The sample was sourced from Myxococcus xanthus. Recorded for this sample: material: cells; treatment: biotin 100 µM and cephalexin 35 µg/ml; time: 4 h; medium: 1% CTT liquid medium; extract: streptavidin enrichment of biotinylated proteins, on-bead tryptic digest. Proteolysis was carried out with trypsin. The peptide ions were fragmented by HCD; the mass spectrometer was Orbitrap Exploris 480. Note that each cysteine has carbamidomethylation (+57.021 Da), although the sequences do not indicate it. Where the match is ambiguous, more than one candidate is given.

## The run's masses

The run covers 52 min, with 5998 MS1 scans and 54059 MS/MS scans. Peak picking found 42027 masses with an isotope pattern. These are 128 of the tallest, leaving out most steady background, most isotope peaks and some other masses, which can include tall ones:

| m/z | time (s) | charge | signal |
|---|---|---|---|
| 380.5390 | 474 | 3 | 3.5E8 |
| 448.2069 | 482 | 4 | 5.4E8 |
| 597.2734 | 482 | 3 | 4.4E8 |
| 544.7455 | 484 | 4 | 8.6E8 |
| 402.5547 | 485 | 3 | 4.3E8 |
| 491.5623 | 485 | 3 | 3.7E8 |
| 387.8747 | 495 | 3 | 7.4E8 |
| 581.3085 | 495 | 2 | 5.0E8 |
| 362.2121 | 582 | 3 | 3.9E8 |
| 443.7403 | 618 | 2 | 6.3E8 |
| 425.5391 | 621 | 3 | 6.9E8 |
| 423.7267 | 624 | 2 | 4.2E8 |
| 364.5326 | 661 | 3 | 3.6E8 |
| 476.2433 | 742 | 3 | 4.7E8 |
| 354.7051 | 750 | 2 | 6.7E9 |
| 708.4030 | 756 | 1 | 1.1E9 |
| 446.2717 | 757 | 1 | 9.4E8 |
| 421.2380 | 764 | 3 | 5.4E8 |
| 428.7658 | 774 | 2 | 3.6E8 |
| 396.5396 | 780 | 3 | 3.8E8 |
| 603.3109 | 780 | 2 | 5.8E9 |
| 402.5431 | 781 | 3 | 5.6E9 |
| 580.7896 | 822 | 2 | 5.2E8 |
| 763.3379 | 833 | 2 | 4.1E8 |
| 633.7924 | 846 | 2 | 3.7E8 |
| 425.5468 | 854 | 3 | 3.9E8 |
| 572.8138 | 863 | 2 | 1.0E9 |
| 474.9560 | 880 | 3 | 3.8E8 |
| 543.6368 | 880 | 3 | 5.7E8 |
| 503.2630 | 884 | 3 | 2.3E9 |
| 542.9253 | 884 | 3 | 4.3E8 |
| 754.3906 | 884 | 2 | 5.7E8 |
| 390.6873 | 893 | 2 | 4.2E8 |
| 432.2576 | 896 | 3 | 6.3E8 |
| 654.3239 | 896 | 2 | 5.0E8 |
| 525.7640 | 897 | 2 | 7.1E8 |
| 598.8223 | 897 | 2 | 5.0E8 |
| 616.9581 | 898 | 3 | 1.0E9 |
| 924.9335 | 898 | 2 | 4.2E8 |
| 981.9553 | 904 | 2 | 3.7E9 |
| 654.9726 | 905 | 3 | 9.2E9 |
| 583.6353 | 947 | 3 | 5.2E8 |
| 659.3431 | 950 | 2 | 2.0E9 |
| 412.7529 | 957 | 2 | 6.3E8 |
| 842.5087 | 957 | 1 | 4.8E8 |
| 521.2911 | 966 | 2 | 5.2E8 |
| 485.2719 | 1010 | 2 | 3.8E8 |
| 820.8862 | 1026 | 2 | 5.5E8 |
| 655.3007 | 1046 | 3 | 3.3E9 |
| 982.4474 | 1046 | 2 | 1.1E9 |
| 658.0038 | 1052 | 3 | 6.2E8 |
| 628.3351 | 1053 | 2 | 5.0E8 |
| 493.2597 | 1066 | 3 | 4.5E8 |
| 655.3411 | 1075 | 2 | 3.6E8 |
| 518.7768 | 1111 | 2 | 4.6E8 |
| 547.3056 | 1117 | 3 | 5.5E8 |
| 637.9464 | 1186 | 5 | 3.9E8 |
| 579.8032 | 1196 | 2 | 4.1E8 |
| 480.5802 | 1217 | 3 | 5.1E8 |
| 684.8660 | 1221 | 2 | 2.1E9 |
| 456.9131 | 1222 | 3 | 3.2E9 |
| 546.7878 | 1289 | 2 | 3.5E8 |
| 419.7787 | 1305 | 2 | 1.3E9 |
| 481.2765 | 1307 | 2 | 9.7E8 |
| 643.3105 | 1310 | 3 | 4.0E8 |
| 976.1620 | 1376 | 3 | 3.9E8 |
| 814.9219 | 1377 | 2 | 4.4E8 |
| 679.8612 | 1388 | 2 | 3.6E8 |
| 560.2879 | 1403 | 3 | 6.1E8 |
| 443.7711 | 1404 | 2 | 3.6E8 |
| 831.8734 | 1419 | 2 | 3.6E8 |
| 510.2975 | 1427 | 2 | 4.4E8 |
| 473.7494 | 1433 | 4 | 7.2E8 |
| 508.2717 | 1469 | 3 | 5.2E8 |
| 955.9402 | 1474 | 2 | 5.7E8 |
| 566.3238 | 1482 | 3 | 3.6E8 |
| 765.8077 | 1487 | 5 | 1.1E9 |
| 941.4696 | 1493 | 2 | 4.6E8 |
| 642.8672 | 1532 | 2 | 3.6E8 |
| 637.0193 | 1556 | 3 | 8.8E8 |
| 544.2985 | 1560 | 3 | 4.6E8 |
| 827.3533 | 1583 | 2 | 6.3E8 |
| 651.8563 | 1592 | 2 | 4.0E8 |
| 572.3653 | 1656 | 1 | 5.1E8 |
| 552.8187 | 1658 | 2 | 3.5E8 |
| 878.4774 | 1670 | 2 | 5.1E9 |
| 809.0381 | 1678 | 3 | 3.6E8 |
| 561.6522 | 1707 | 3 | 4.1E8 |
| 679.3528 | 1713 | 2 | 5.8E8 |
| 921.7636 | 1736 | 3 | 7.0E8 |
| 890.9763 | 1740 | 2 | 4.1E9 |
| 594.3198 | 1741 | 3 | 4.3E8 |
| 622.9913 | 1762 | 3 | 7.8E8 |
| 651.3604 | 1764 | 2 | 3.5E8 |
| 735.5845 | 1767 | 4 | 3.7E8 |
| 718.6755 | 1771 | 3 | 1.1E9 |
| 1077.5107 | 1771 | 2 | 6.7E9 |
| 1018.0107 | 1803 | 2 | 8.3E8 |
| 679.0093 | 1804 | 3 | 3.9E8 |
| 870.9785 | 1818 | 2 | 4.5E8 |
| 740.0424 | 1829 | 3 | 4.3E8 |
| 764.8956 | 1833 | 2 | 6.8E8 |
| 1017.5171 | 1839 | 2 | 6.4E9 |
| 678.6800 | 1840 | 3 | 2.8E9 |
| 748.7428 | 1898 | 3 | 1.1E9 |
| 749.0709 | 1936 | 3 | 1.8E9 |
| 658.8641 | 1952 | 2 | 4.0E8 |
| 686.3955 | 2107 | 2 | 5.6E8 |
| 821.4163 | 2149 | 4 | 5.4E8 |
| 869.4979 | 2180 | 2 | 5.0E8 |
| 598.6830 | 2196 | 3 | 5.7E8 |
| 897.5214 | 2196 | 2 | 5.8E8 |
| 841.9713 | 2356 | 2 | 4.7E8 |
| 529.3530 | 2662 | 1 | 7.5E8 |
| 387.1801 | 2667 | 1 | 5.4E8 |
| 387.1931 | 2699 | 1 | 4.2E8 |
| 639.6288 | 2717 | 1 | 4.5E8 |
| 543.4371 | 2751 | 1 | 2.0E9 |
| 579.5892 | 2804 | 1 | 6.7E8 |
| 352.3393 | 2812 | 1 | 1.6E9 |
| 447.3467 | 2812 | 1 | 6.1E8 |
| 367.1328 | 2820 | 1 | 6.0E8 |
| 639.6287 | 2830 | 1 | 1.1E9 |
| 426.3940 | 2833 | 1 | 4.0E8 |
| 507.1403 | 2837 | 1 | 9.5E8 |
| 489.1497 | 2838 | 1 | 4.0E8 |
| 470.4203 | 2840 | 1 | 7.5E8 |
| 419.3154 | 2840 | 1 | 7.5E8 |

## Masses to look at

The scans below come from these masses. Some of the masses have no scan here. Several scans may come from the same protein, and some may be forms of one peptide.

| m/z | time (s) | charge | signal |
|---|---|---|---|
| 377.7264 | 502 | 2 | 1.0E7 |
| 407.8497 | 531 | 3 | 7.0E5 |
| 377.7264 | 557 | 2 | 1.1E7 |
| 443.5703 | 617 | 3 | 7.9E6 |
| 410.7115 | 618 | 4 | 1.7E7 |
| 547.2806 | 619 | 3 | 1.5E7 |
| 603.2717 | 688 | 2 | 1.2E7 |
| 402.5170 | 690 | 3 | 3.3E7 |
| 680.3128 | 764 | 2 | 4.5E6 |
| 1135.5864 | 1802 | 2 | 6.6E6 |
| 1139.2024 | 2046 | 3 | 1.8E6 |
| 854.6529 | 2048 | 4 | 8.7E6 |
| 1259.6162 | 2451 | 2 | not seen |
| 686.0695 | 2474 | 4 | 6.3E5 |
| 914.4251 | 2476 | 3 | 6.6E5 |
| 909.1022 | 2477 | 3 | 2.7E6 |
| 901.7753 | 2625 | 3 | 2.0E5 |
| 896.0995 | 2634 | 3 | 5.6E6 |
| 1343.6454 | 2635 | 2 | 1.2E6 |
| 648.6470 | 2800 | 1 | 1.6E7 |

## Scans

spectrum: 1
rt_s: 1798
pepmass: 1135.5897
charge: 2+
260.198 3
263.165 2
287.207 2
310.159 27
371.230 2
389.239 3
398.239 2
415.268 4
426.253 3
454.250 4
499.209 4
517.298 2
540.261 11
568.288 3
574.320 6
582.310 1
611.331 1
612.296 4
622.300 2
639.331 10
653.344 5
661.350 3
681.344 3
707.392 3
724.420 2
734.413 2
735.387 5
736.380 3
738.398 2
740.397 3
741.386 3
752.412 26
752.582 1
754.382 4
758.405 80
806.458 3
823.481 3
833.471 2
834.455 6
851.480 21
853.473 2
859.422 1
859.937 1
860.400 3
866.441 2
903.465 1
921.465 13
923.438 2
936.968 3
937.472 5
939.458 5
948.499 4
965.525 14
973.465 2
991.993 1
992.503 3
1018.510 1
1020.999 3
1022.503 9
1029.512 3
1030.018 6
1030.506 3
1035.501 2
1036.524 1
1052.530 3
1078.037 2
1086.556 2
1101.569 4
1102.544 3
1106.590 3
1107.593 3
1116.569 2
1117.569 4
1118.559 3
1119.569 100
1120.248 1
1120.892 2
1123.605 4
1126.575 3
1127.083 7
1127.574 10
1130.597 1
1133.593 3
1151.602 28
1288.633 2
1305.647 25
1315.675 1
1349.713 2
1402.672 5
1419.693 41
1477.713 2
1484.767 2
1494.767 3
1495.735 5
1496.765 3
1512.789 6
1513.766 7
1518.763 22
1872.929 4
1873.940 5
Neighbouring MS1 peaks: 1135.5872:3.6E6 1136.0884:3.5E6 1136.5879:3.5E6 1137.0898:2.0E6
Sequence: VLGQK(bio)VNWPTYPSGQELK
Reliability: good, 90%
Lower-ranked matches: n/a
Source protein: Pyruvate dehydrogenase E1 component subunit alpha (pdhA, Q1D8Y8)
Peak annotations: 260.198: y2; 371.230: y3-H2O; 389.239: y3; 398.239: b4; 426.253: internal K(bio)V-CO; 454.250: internal K(bio)V; 517.298: y4; 540.261: internal GQK(bio); 568.288: internal K(bio)VN; 574.320: y5; 582.310: internal QK(bio)V; 612.296: internal PSGQEL; 639.331: internal GQK(bio)V; 653.344: internal LGQK(bio); 661.350: y6; 724.420: a5; 735.387: b5-NH3; 740.397: y7-H2O; 752.412: b5; 758.405: y7; 823.481: a6; 833.471: b6-H2O; 834.455: b6-NH3; 851.480: b6; 903.465: y8-H2O; 921.465: y8; 936.968: y14²⁺; 937.472: y14²⁺ M+1; 948.499: b7-NH3; 965.525: b7; 991.993: y15-H2O²⁺; 992.503: y15-H2O²⁺ M+1; 1020.999: y16-NH3²⁺; 1029.512: y16²⁺; 1030.018: y16²⁺ M+1; 1102.544: y10-NH3; 1119.569: y10; 1123.605: a8; 1126.575: precursor-H2O²⁺; 1127.083: precursor-H2O²⁺ M+1; 1133.593: b8-H2O; 1151.602: b8; 1305.647: y11; 1349.713: b10; 1402.672: y12-NH3; 1419.693: y12; 1494.767: b11-H2O; 1495.735: b11-NH3; 1518.763: y13; 1872.929: y14; 1873.940: y14 M+1

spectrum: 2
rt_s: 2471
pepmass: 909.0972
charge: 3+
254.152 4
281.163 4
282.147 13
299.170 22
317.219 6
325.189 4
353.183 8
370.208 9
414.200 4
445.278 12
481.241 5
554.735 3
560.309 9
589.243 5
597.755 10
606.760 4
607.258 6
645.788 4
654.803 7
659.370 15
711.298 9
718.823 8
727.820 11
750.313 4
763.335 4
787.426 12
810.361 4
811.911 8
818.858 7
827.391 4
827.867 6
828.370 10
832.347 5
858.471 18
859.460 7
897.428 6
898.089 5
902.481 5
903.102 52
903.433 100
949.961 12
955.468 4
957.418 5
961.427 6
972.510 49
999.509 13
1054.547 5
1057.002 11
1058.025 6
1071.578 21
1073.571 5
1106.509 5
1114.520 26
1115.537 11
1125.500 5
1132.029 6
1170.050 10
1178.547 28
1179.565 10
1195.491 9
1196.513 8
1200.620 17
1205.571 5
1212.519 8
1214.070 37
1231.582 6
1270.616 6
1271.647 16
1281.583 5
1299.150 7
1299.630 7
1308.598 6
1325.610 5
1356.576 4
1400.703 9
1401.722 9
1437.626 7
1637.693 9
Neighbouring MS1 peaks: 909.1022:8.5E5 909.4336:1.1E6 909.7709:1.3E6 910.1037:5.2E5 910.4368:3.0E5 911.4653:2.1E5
Sequence: QGLAQDDVFESIEAEVNAQVDQAVK plus a sodium ion in place of a proton (+21.982 Da), site not determined
Reliability: good, 90%
Lower-ranked matches: n/a
Source protein: Pyruvate dehydrogenase E1 component subunit alpha (pdhA, Q1D8Y8)
Peak annotations: 281.163: b3-H2O; 282.147: b3-NH3; 299.170: b3; 317.219: y3; 353.183: b4-NH3; 370.208: b4; 414.200: internal AEVN; 445.278: y4; 481.241: b5-NH3; 560.309: y5; 659.370: y6; 711.298: b7-NH3; 787.426: y7; 810.361: b8-NH3; 827.391: b8; 858.471: y8; 903.102: precursor-H2O³⁺; 903.433: precursor-NH3³⁺; 949.961: y17²⁺; 957.418: b9-NH3; 972.510: y9; 999.509: y18²⁺; 1054.547: y10-NH3; 1057.002: y19²⁺; 1071.578: y10; 1114.520: y20²⁺; 1125.500: b10; 1170.050: y21-NH3²⁺; 1178.547: y21²⁺; 1195.491: b11-NH3; 1200.620: y11; 1205.571: y22-NH3²⁺; 1212.519: b11; 1214.070: y22²⁺; 1270.616: y23²⁺; 1271.647: y12; 1325.610: b12; 1400.703: y13; 1437.626: b13-NH3; 1637.693: b15-NH3

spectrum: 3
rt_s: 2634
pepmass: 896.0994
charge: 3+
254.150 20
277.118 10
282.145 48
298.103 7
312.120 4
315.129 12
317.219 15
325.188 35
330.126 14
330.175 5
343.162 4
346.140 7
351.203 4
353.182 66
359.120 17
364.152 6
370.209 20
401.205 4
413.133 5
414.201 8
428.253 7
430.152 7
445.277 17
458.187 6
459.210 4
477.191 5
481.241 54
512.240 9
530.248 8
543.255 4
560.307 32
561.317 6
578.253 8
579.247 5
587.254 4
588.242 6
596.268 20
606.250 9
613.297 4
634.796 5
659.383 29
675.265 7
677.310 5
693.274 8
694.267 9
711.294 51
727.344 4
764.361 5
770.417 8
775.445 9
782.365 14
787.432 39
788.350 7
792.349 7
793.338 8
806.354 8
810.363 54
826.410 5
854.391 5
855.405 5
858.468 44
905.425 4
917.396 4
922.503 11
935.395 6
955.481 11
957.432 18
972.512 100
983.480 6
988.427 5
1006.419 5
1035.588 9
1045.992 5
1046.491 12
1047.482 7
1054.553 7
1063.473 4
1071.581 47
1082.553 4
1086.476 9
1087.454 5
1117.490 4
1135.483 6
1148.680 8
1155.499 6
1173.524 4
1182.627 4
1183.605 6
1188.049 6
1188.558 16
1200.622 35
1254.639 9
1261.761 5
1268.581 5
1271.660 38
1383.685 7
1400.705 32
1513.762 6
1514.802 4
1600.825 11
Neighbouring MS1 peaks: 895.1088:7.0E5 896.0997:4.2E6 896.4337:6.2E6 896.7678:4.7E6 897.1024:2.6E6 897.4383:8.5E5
Relative to scan 2, this peptide measures about 38.99 Da lighter. The peaks in common include scan 2's y5, y7, y8, y9, y10, y11, y12 and y13.
Sequence: (pyro)-QGLAQDDVFESIEAEVNAQVDQAVK
Reliability: firm, 99%
Lower-ranked matches: n/a
Source protein: Pyruvate dehydrogenase E1 component subunit alpha (pdhA, Q1D8Y8)
Peak annotations: 254.150: a3; 277.118: internal FE; 282.145: b3; 315.129: internal AQD; 317.219: y3; 325.188: a4; 343.162: internal EVN; 346.140: internal FES-H2O; 353.182: b4; 359.120: internal QDD; 364.152: internal FES; 370.209: internal GLAQ; 401.205: internal SIEA; 414.201: internal AEVN; 428.253: y4-NH3; 445.277: y4; 458.187: internal QDDV; 459.210: internal ESIE; 481.241: b5; 560.307: y5; 578.253: b6-H2O; 579.247: b6-NH3; 596.268: b6; 694.267: b7-NH3; 711.294: b7; 782.365: a8; 787.432: y7; 792.349: b8-H2O; 793.338: b8-NH3; 810.363: b8; 858.468: y8; 955.481: y9-NH3; 957.432: b9; 972.512: y9; 1054.553: y10-NH3; 1071.581: y10; 1086.476: b10; 1155.499: b11-H2O; 1183.605: y11-NH3; 1200.622: y11; 1254.639: y12-NH3; 1268.581: b12-H2O; 1271.660: y12; 1383.685: y13-NH3; 1400.705: y13; 1600.825: y15

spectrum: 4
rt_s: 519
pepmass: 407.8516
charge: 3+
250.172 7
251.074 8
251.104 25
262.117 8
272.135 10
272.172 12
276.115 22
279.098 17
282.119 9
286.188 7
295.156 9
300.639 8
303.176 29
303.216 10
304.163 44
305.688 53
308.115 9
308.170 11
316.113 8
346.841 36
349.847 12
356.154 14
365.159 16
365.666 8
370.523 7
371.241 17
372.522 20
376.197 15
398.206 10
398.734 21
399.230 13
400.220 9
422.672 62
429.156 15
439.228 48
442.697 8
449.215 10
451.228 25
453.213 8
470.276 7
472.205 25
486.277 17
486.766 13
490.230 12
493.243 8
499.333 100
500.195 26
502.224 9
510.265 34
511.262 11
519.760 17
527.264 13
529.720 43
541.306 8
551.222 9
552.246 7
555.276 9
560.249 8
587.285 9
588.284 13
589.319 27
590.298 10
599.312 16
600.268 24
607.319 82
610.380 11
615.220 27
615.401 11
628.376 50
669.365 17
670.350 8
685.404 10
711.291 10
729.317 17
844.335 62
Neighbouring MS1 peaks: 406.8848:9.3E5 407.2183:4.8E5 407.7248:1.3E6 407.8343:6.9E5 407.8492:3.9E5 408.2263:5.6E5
Sequence: GHSM(ox)ADPATYR
Reliability: good, 90%
Lower-ranked matches: n/a
Source protein: Pyruvate dehydrogenase E1 component subunit alpha (pdhA, Q1D8Y8)
Peak annotations: 282.119: b3; 295.156: y5-H2O²⁺; 304.163: y5²⁺; 308.115: b6²⁺; 365.159: b4-CH4SO; 429.156: b4; 439.228: y3; 493.243: y4-NH3; 500.195: b5; 510.265: y4; 551.222: b6-CH4SO; 589.319: y5-H2O; 590.298: y5-NH3; 607.319: y5; 615.220: b6

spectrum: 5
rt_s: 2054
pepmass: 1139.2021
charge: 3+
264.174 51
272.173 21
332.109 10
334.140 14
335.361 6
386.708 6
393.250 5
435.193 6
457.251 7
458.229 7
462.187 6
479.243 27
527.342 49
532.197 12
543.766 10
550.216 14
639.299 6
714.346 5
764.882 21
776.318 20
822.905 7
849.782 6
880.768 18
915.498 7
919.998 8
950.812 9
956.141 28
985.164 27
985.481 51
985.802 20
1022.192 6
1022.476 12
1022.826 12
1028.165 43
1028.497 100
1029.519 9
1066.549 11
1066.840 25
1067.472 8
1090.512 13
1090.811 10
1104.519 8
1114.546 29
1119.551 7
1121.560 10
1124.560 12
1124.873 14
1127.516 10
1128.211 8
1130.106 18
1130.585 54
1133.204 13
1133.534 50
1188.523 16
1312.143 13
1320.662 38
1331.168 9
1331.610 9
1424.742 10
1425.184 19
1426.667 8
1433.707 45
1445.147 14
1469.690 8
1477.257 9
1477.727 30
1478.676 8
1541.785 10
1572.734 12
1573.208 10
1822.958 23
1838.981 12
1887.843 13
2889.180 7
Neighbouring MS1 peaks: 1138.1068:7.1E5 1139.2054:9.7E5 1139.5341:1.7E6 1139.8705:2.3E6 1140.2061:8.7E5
Sequence: FADESPEPSLDELWRDTIVEEGEEDVRPR
Reliability: good, 90%
Lower-ranked matches: n/a
Source protein: Pyruvate dehydrogenase E1 component subunit alpha (pdhA, Q1D8Y8)
Peak annotations: 264.174: y4²⁺; 272.173: y2; 332.109: internal DES; 334.140: b3; 479.243: y8²⁺; 527.342: y4; 532.197: b5-H2O; 543.766: y9²⁺; 550.216: b5; 639.299: internal PEPSLD; 714.346: y12²⁺; 764.882: y13²⁺; 776.318: b7; 1028.165: y26³⁺; 1028.497: y26³⁺ M+1; 1114.546: y18²⁺; 1133.204: precursor-H2O³⁺; 1133.534: precursor-NH3³⁺; 1188.523: b11; 1312.143: y22-NH3²⁺; 1320.662: y22²⁺; 1425.184: y24-NH3²⁺; 1433.707: y24²⁺; 1445.147: b25²⁺; 1572.734: b27²⁺; 1887.843: b16

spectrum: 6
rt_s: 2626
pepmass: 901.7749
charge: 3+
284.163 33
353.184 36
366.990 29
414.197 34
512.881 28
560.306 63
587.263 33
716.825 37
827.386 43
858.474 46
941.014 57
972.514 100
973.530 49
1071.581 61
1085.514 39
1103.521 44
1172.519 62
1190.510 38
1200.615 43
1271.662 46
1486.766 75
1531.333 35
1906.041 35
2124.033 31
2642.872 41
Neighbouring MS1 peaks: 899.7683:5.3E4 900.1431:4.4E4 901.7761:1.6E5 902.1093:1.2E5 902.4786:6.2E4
Compared with scan 3, the neutral mass is about 17.03 Da heavier. Shared peaks include that scan's y5, y8, y9, y10, y11 and y12. Moved by the same mass: scan 3's b8 to 827.386, b10 to 1103.521.
Sequence: QGLAQDDVFESIEAEVNAQVDQAVK
Reliability: good, 90%
Lower-ranked matches: n/a
Source protein: Pyruvate dehydrogenase E1 component subunit alpha (pdhA, Q1D8Y8)
Peak annotations: 353.184: b4-NH3; 414.197: internal AEVN; 560.306: y5; 827.386: b8; 858.474: y8; 972.514: y9; 1071.581: y10; 1103.521: b10; 1172.519: b11-H2O; 1190.510: b11; 1200.615: y11; 1271.662: y12

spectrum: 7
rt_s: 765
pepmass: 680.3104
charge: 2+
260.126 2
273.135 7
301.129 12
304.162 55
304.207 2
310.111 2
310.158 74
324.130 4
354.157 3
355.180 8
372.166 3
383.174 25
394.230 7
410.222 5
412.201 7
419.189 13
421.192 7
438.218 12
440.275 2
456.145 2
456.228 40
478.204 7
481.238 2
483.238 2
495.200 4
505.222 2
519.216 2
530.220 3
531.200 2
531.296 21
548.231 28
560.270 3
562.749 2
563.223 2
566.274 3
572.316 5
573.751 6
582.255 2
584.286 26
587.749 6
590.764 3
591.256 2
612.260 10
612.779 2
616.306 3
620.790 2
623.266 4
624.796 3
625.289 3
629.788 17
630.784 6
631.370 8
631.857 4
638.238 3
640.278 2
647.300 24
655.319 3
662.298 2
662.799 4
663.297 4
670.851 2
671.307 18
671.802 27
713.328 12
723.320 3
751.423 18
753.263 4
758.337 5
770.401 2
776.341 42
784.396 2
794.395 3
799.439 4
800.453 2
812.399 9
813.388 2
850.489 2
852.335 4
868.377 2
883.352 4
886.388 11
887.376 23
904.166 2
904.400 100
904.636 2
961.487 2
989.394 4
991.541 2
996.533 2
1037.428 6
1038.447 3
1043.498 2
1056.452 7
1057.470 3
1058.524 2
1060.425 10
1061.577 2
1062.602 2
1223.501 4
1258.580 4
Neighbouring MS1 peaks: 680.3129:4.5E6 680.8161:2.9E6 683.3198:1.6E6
Sequence: TK(bio)QEVEDER
Reliability: good, 90%
Lower-ranked matches: n/a
Source protein: Pyruvate dehydrogenase E1 component subunit alpha (pdhA, Q1D8Y8)
Peak annotations: 304.162: y2; 419.189: y3; 438.218: b2-H2O; 456.228: b2; 483.238: internal K(bio)Q; 530.220: y4-H2O; 531.200: y4-NH3; 548.231: y4; 566.274: b3-H2O; 584.286: b3; 620.790: y8-H2O²⁺; 629.788: y8²⁺; 647.300: y5; 671.307: precursor-H2O²⁺; 671.802: precursor-NH3²⁺; 713.328: b4; 758.337: y6-H2O; 776.341: y6; 794.395: b5-H2O; 812.399: b5; 886.388: y7-H2O; 887.376: y7-NH3; 904.400: y7; 1038.447: b7-H2O; 1258.580: y8

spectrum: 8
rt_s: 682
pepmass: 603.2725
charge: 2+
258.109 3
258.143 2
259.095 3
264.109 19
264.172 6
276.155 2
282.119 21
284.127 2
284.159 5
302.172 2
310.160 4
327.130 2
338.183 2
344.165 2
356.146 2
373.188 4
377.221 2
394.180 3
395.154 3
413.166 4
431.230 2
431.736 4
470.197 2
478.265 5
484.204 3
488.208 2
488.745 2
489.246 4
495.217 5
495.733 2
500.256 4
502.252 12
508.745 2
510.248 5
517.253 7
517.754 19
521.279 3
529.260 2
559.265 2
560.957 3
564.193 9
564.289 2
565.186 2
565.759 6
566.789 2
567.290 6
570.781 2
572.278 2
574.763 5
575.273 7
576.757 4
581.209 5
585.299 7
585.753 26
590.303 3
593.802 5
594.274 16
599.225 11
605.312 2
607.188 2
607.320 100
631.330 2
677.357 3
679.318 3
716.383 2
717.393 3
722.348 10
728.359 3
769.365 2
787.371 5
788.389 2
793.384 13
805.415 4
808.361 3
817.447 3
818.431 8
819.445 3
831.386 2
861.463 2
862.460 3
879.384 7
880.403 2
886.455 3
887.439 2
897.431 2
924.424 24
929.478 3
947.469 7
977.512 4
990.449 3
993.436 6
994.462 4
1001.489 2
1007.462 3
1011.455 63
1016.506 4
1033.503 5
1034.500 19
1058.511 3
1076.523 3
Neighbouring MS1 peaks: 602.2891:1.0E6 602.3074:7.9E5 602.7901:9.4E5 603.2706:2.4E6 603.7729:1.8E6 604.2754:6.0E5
Against scan 4, this peptide measures about 16.00 Da lighter. Recurring here: that scan's b3 and y5. Moved by the same mass: scan 4's b5 to 484.204, b6 to 599.225.
Sequence: GHSMADPATYR
Reliability: firm, 99%
Lower-ranked matches: n/a
Source protein: Pyruvate dehydrogenase E1 component subunit alpha (pdhA, Q1D8Y8)
Peak annotations: 264.109: b3-H2O; 282.119: b3; 284.127: internal ADP; 338.183: y2; 395.154: b4-H2O; 413.166: b4; 484.204: b5; 565.759: y10-H2O²⁺; 574.763: y10²⁺; 581.209: b6-H2O; 590.303: y5-NH3; 594.274: precursor-H2O²⁺; 599.225: b6; 607.320: y5; 722.348: y6; 793.384: y7; 924.424: y8; 993.436: y9-H2O; 1011.455: y9

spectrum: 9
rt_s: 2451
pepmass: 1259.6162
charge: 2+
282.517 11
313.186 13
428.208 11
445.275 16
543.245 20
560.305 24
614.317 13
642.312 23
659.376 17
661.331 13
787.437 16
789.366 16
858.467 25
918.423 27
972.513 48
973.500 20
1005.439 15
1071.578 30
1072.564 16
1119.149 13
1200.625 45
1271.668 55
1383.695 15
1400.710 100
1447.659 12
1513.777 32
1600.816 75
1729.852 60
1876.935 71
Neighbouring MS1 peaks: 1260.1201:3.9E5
Compared with scan 6, the neutral mass is about 185.09 Da lighter. Shared peaks include scan 6's y5, y8, y9, y10, y11 and y12. Moved by the same mass: that scan's b8 to 642.312 (b6 here), b10 to 918.423 (b8 here), b11 to 1005.439 (b9 here).
Sequence: LAQDDVFESIEAEVNAQVDQAVK
Reliability: firm, 99%
Lower-ranked matches: n/a
Source protein: Pyruvate dehydrogenase E1 component subunit alpha (pdhA, Q1D8Y8)
Peak annotations: 313.186: b3; 428.208: b4; 445.275: y4; 543.245: b5; 560.305: y5; 614.317: a6; 642.312: b6; 659.376: y6; 787.437: y7; 789.366: b7; 858.467: y8; 918.423: b8; 972.513: y9; 1005.439: b9; 1071.578: y10; 1200.625: y11; 1271.668: y12; 1383.695: y13-NH3; 1400.710: y13; 1447.659: b13; 1513.777: y14; 1600.816: y15; 1729.852: y16; 1876.935: y17

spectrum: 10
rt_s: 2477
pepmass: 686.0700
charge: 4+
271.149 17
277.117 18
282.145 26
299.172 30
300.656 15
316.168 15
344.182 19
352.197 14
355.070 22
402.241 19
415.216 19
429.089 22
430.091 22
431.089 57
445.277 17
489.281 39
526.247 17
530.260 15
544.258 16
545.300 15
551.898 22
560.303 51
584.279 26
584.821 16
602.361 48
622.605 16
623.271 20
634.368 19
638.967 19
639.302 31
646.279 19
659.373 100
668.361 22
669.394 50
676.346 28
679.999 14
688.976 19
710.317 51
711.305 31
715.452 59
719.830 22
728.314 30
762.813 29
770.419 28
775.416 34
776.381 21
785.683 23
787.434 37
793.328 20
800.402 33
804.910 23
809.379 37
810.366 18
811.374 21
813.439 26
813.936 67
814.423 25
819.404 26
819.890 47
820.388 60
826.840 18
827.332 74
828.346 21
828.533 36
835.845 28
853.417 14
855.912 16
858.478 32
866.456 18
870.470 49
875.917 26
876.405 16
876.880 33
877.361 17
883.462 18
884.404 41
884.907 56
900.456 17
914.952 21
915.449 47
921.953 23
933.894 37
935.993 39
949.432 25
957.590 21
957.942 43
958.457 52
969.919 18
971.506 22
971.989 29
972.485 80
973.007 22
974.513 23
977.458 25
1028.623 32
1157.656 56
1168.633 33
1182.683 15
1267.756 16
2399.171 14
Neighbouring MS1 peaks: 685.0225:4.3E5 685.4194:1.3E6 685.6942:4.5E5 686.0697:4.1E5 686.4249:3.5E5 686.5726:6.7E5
Relative to scan 2, the neutral mass is about 15.98 Da heavier. Shared peaks include scan 2's b3, y4, y5, y6, y7 and y8. Moved by the same mass, divided by the ion's charge: that scan's y17²⁺ to 957.942.
Sequence: QGLAQDDVFESIEAEVNAQVDQAVK, carrying a calcium ion in place of two protons (+37.947 Da) at an undetermined site
Reliability: good, 90%
Lower-ranked matches: n/a
Source protein: Pyruvate dehydrogenase E1 component subunit alpha (pdhA, Q1D8Y8)
Peak annotations: 282.145: b3-NH3; 299.172: b3; 352.197: b4-H2O; 445.277: y4; 560.303: y5; 659.373: y6; 710.317: b7-H2O; 711.305: b7-NH3; 719.830: y13²⁺; 728.314: b7; 776.381: y14²⁺; 787.434: y7; 809.379: b8-H2O; 810.366: b8-NH3; 811.374: y15-NH3²⁺; 819.890: y15²⁺; 820.388: y15²⁺ M+1; 858.478: y8; 884.404: y16²⁺; 884.907: y16²⁺ M+1; 949.432: y17-NH3²⁺; 957.942: y17²⁺

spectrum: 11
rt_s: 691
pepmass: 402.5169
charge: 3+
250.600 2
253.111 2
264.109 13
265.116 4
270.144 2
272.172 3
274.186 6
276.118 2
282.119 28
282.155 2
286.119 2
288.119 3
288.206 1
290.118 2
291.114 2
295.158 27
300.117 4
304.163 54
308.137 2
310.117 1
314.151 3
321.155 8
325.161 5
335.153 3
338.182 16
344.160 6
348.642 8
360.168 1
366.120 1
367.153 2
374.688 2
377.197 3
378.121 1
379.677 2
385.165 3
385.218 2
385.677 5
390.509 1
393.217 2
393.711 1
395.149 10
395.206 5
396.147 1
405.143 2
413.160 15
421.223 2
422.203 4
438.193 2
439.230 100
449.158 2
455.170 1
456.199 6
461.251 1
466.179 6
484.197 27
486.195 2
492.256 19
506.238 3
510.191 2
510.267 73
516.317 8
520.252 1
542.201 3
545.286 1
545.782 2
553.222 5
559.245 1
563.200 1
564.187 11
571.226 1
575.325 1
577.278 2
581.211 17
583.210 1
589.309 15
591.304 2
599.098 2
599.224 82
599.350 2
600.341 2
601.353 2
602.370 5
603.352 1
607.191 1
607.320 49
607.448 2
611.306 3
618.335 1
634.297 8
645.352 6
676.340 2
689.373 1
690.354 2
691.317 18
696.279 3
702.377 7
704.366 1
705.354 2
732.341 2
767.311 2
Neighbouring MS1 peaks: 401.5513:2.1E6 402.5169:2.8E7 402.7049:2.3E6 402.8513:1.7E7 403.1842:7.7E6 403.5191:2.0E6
The same neutral mass as scan 8, in a different charge state and at about the same time. The peaks in common include scan 8's b3, b4, b5, b6, y2 and y5.
Sequence: GHSMADPATYR
Reliability: firm, 99%
Lower-ranked matches: n/a
Source protein: Pyruvate dehydrogenase E1 component subunit alpha (pdhA, Q1D8Y8)
Peak annotations: 264.109: b3-H2O; 265.116: internal TY; 270.144: internal PAT; 282.119: b3; 290.118: internal SMA; 291.114: b6-H2O²⁺; 295.158: y5-H2O²⁺; 300.117: b6²⁺; 304.163: y5²⁺; 321.155: y2-NH3; 338.182: y2; 348.642: b7²⁺; 385.165: a4; 395.149: b4-H2O; 405.143: internal SMAD; 413.160: b4; 421.223: y3-H2O; 422.203: y3-NH3; 439.230: y3; 456.199: a5; 484.197: b5; 492.256: y4-H2O; 510.267: y4; 571.226: a6; 581.211: b6-H2O; 589.309: y5-H2O; 599.224: b6; 607.320: y5; 696.279: b7; 767.311: b8

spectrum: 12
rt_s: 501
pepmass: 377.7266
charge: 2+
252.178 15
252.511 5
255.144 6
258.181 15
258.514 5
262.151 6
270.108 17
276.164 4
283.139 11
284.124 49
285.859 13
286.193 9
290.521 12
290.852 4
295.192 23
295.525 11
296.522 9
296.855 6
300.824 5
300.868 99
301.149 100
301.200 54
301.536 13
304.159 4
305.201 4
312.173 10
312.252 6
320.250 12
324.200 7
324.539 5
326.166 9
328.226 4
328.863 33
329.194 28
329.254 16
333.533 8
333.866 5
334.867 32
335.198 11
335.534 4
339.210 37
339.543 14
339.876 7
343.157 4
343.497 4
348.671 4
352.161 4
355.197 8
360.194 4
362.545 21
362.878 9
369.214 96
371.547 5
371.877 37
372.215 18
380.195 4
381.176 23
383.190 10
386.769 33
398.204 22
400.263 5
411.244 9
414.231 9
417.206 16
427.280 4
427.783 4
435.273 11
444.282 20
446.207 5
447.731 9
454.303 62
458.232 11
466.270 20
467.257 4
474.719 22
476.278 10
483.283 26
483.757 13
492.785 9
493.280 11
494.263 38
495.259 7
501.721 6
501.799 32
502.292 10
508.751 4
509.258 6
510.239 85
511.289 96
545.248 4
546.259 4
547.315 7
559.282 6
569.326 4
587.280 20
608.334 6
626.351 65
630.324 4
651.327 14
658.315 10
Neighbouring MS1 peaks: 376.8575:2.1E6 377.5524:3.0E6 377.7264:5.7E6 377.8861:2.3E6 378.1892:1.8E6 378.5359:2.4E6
Sequence: KGDPIPK
Reliability: good, 95%
Lower-ranked matches: n/a
Source protein: Pyruvate dehydrogenase E1 component subunit alpha (pdhA, Q1D8Y8)
Peak annotations: 270.108: internal GDP; 276.164: y5-H2O²⁺; 283.139: b3-H2O; 284.124: b3-NH3; 301.149: b3; 369.214: precursor-NH3²⁺; 380.195: b4-H2O; 381.176: b4-NH3; 383.190: internal GDPI; 398.204: b4; 454.303: y4; 493.280: b5-H2O; 494.263: b5-NH3; 511.289: b5; 569.326: y5; 608.334: b6; 626.351: y6

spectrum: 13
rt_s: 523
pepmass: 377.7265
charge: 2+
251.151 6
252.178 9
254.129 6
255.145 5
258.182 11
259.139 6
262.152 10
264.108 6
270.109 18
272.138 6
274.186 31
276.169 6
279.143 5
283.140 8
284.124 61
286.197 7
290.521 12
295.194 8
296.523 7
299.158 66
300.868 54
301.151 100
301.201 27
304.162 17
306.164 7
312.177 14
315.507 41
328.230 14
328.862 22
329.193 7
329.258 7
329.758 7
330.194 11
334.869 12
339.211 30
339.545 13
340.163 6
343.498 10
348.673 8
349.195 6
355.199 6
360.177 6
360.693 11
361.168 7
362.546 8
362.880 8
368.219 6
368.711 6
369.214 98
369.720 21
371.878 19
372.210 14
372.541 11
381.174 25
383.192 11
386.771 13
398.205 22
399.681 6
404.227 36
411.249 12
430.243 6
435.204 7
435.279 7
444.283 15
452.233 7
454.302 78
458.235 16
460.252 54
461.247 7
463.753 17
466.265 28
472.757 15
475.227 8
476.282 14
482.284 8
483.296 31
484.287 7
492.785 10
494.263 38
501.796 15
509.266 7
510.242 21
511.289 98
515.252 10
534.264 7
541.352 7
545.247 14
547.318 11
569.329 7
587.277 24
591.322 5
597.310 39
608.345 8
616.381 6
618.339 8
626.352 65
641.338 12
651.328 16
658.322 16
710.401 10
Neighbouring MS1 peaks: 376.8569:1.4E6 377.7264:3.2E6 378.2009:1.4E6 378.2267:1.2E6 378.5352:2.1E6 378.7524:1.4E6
Same precursor as scan 12 and at about the same time. The peaks in common include scan 12's b3, b4, b5, b6, y4, y5 and y6.
Sequence: KGDPIPK
Reliability: good, 95%
Lower-ranked matches: n/a
Source protein: Pyruvate dehydrogenase E1 component subunit alpha (pdhA, Q1D8Y8)
Peak annotations: 270.109: internal GDP; 283.140: b3-H2O; 284.124: b3-NH3; 301.151: b3; 369.214: precursor-NH3²⁺; 381.174: b4-NH3; 383.192: internal GDPI; 398.205: b4; 454.302: y4; 483.296: a5; 494.263: b5-NH3; 511.289: b5; 569.329: y5; 608.345: b6; 626.352: y6
Likely interfering peptide: RTAEEAVTTR (3+), giving 276.169: y2; 329.193: b3; 458.235: b4; 476.282: y4; 547.318: y5; 587.277: b5; 658.322: b6

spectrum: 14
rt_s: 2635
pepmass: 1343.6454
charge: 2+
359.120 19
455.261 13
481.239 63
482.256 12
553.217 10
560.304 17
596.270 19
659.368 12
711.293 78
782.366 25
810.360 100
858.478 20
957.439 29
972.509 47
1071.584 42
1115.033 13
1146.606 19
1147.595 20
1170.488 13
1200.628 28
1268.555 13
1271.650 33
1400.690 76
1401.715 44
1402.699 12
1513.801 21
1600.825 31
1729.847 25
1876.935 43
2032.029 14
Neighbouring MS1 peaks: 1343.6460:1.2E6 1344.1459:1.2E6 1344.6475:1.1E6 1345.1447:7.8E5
The same neutral mass as scan 3, in a different charge state and at about the same time. Recurring here: that scan's y5, y8, y9, y10, y11, y12, y13 and y15.
Sequence: (pyro)-QGLAQDDVFESIEAEVNAQVDQAVK
Reliability: firm, 99%
Lower-ranked matches: n/a
Source protein: Pyruvate dehydrogenase E1 component subunit alpha (pdhA, Q1D8Y8)
Peak annotations: 359.120: internal QDD; 481.239: b5; 560.304: y5; 596.270: b6; 659.368: y6; 711.293: b7; 782.366: a8; 810.360: b8; 858.478: y8; 957.439: b9; 972.509: y9; 1071.584: y10; 1200.628: y11; 1268.555: b12-H2O; 1271.650: y12; 1400.690: y13; 1513.801: y14; 1600.825: y15; 1729.847: y16; 1876.935: y17

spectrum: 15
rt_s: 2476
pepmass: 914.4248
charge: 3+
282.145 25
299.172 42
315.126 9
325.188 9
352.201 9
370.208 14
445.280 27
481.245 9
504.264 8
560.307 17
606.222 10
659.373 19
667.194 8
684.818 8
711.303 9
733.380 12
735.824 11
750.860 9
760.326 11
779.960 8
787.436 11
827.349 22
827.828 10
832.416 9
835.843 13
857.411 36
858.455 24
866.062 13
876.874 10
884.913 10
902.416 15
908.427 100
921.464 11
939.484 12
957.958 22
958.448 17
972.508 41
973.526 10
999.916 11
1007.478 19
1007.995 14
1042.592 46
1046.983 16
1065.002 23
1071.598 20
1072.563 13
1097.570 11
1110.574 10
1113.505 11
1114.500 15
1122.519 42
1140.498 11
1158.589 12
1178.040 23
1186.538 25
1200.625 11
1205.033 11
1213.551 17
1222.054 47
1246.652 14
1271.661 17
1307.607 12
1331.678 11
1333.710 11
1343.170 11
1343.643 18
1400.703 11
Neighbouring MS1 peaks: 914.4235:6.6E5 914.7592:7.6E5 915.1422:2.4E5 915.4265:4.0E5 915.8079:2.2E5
The same neutral mass as scan 10, in a different charge state and at about the same time. A modification may sit on another residue here, which would move the fragments between the two sites. Shared peaks include scan 10's b3, y4, y5, y6, y7 and y17²⁺.
Sequence: QGLAQDDVFESIEAEVNAQVDQAVK + a calcium ion in place of two protons (+37.947 Da) (site open)
Reliability: good, 90%
Lower-ranked matches: n/a
Source protein: Pyruvate dehydrogenase E1 component subunit alpha (pdhA, Q1D8Y8)
Peak annotations: 282.145: b3-NH3; 299.172: b3; 352.201: b4-H2O; 370.208: b4; 445.280: y4; 481.245: b5-NH3; 560.307: y5; 659.373: y6; 711.303: b7-NH3; 787.436: y7; 858.455: y8; 908.427: precursor-H2O³⁺; 957.958: y17²⁺; 972.508: y9; 1007.478: y18²⁺; 1065.002: y19²⁺; 1071.598: y10; 1113.505: y20-H2O²⁺; 1122.519: y20²⁺; 1178.040: y21-NH3²⁺; 1186.538: y21²⁺; 1200.625: y11; 1213.551: y22-NH3²⁺; 1222.054: y22²⁺; 1271.661: y12; 1400.703: y13

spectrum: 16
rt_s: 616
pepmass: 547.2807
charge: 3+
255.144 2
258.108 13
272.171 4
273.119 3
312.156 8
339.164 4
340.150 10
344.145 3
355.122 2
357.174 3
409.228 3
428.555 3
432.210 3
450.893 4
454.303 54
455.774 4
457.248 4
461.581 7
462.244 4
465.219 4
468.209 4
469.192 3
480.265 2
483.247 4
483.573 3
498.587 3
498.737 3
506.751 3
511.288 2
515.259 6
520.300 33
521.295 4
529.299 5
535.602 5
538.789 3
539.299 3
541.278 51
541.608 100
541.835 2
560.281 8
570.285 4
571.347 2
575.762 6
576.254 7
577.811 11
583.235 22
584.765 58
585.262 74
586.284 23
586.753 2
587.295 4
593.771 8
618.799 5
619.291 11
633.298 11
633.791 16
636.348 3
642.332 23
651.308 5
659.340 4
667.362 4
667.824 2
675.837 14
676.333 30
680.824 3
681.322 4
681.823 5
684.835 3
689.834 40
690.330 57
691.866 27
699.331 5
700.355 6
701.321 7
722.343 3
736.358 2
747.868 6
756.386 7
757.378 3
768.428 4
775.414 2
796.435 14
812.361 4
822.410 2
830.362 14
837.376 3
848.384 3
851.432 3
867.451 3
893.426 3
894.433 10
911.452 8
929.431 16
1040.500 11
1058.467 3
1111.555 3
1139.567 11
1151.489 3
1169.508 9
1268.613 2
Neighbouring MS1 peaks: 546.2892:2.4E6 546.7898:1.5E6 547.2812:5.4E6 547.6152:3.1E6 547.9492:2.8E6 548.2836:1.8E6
Sequence: QEVEDERKGDPIPK
Reliability: firm, 99%
Lower-ranked matches: n/a
Source protein: Pyruvate dehydrogenase E1 component subunit alpha (pdhA, Q1D8Y8)
Peak annotations: 258.108: b2; 339.164: b3-H2O; 340.150: b3-NH3; 344.145: internal VED; 357.174: b3; 428.555: y11³⁺; 454.303: y4; 455.774: y8²⁺; 457.248: internal RKGD; 461.581: y12³⁺; 468.209: b4-H2O; 469.192: b4-NH3; 498.737: b8-H2O²⁺; 511.288: y9-H2O²⁺; 520.300: y9²⁺; 541.278: precursor-H2O³⁺; 541.608: precursor-NH3³⁺; 577.811: y10²⁺; 583.235: b5-H2O; 584.765: b10-H2O²⁺; 585.262: b10-NH3²⁺; 593.771: b10²⁺; 633.298: b11-H2O²⁺; 633.791: b11-NH3²⁺; 642.332: y11²⁺; 689.834: b12-H2O²⁺; 690.330: b12-NH3²⁺; 691.866: y12²⁺; 747.868: y13-NH3²⁺; 756.386: y13²⁺; 1169.508: b10-NH3

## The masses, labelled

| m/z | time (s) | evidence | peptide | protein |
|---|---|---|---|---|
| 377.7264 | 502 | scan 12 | KGDPIPK | pdhA |
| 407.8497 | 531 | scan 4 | GHSM(ox)ADPATYR | pdhA |
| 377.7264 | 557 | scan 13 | KGDPIPK | pdhA |
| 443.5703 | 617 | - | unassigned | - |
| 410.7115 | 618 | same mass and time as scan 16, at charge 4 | QEVEDERKGDPIPK | pdhA |
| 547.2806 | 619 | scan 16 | QEVEDERKGDPIPK | pdhA |
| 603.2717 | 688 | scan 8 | GHSMADPATYR | pdhA |
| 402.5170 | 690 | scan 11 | GHSMADPATYR | pdhA |
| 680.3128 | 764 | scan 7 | TK(bio)QEVEDER | pdhA |
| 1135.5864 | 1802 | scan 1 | VLGQK(bio)VNWPTYPSGQELK | pdhA |
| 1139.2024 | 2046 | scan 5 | FADESPEPSLDELWRDTIVEEGEEDVRPR | pdhA |
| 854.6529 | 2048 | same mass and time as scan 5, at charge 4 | FADESPEPSLDELWRDTIVEEGEEDVRPR | pdhA |
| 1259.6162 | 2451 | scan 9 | LAQDDVFESIEAEVNAQVDQAVK | pdhA |
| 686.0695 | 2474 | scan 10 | QGLAQDDVFESIEAEVNAQVDQAVK + a calcium ion in place of two protons (+37.947 Da) (site open) | pdhA |
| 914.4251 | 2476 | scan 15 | QGLAQDDVFESIEAEVNAQVDQAVK, carrying a calcium ion in place of two protons (+37.947 Da) at an undetermined site | pdhA |
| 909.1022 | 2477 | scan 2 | QGLAQDDVFESIEAEVNAQVDQAVK, carrying a sodium ion in place of a proton (+21.982 Da) at an undetermined site | pdhA |
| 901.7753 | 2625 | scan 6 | QGLAQDDVFESIEAEVNAQVDQAVK | pdhA |
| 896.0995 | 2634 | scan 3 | (pyro)-QGLAQDDVFESIEAEVNAQVDQAVK | pdhA |
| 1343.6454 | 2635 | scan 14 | (pyro)-QGLAQDDVFESIEAEVNAQVDQAVK | pdhA |
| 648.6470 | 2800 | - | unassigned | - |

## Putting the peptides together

- Scans 1, 2, 3, 4, 5, 6, 7, 8, 9, 10, 11, 12, 13, 14, 15 and 16: 8 peptides of Pyruvate dehydrogenase E1 component subunit alpha (pdhA, Q1D8Y8). These scans cover residues 260-286, 294-347 and 350-367 of its 389 residues.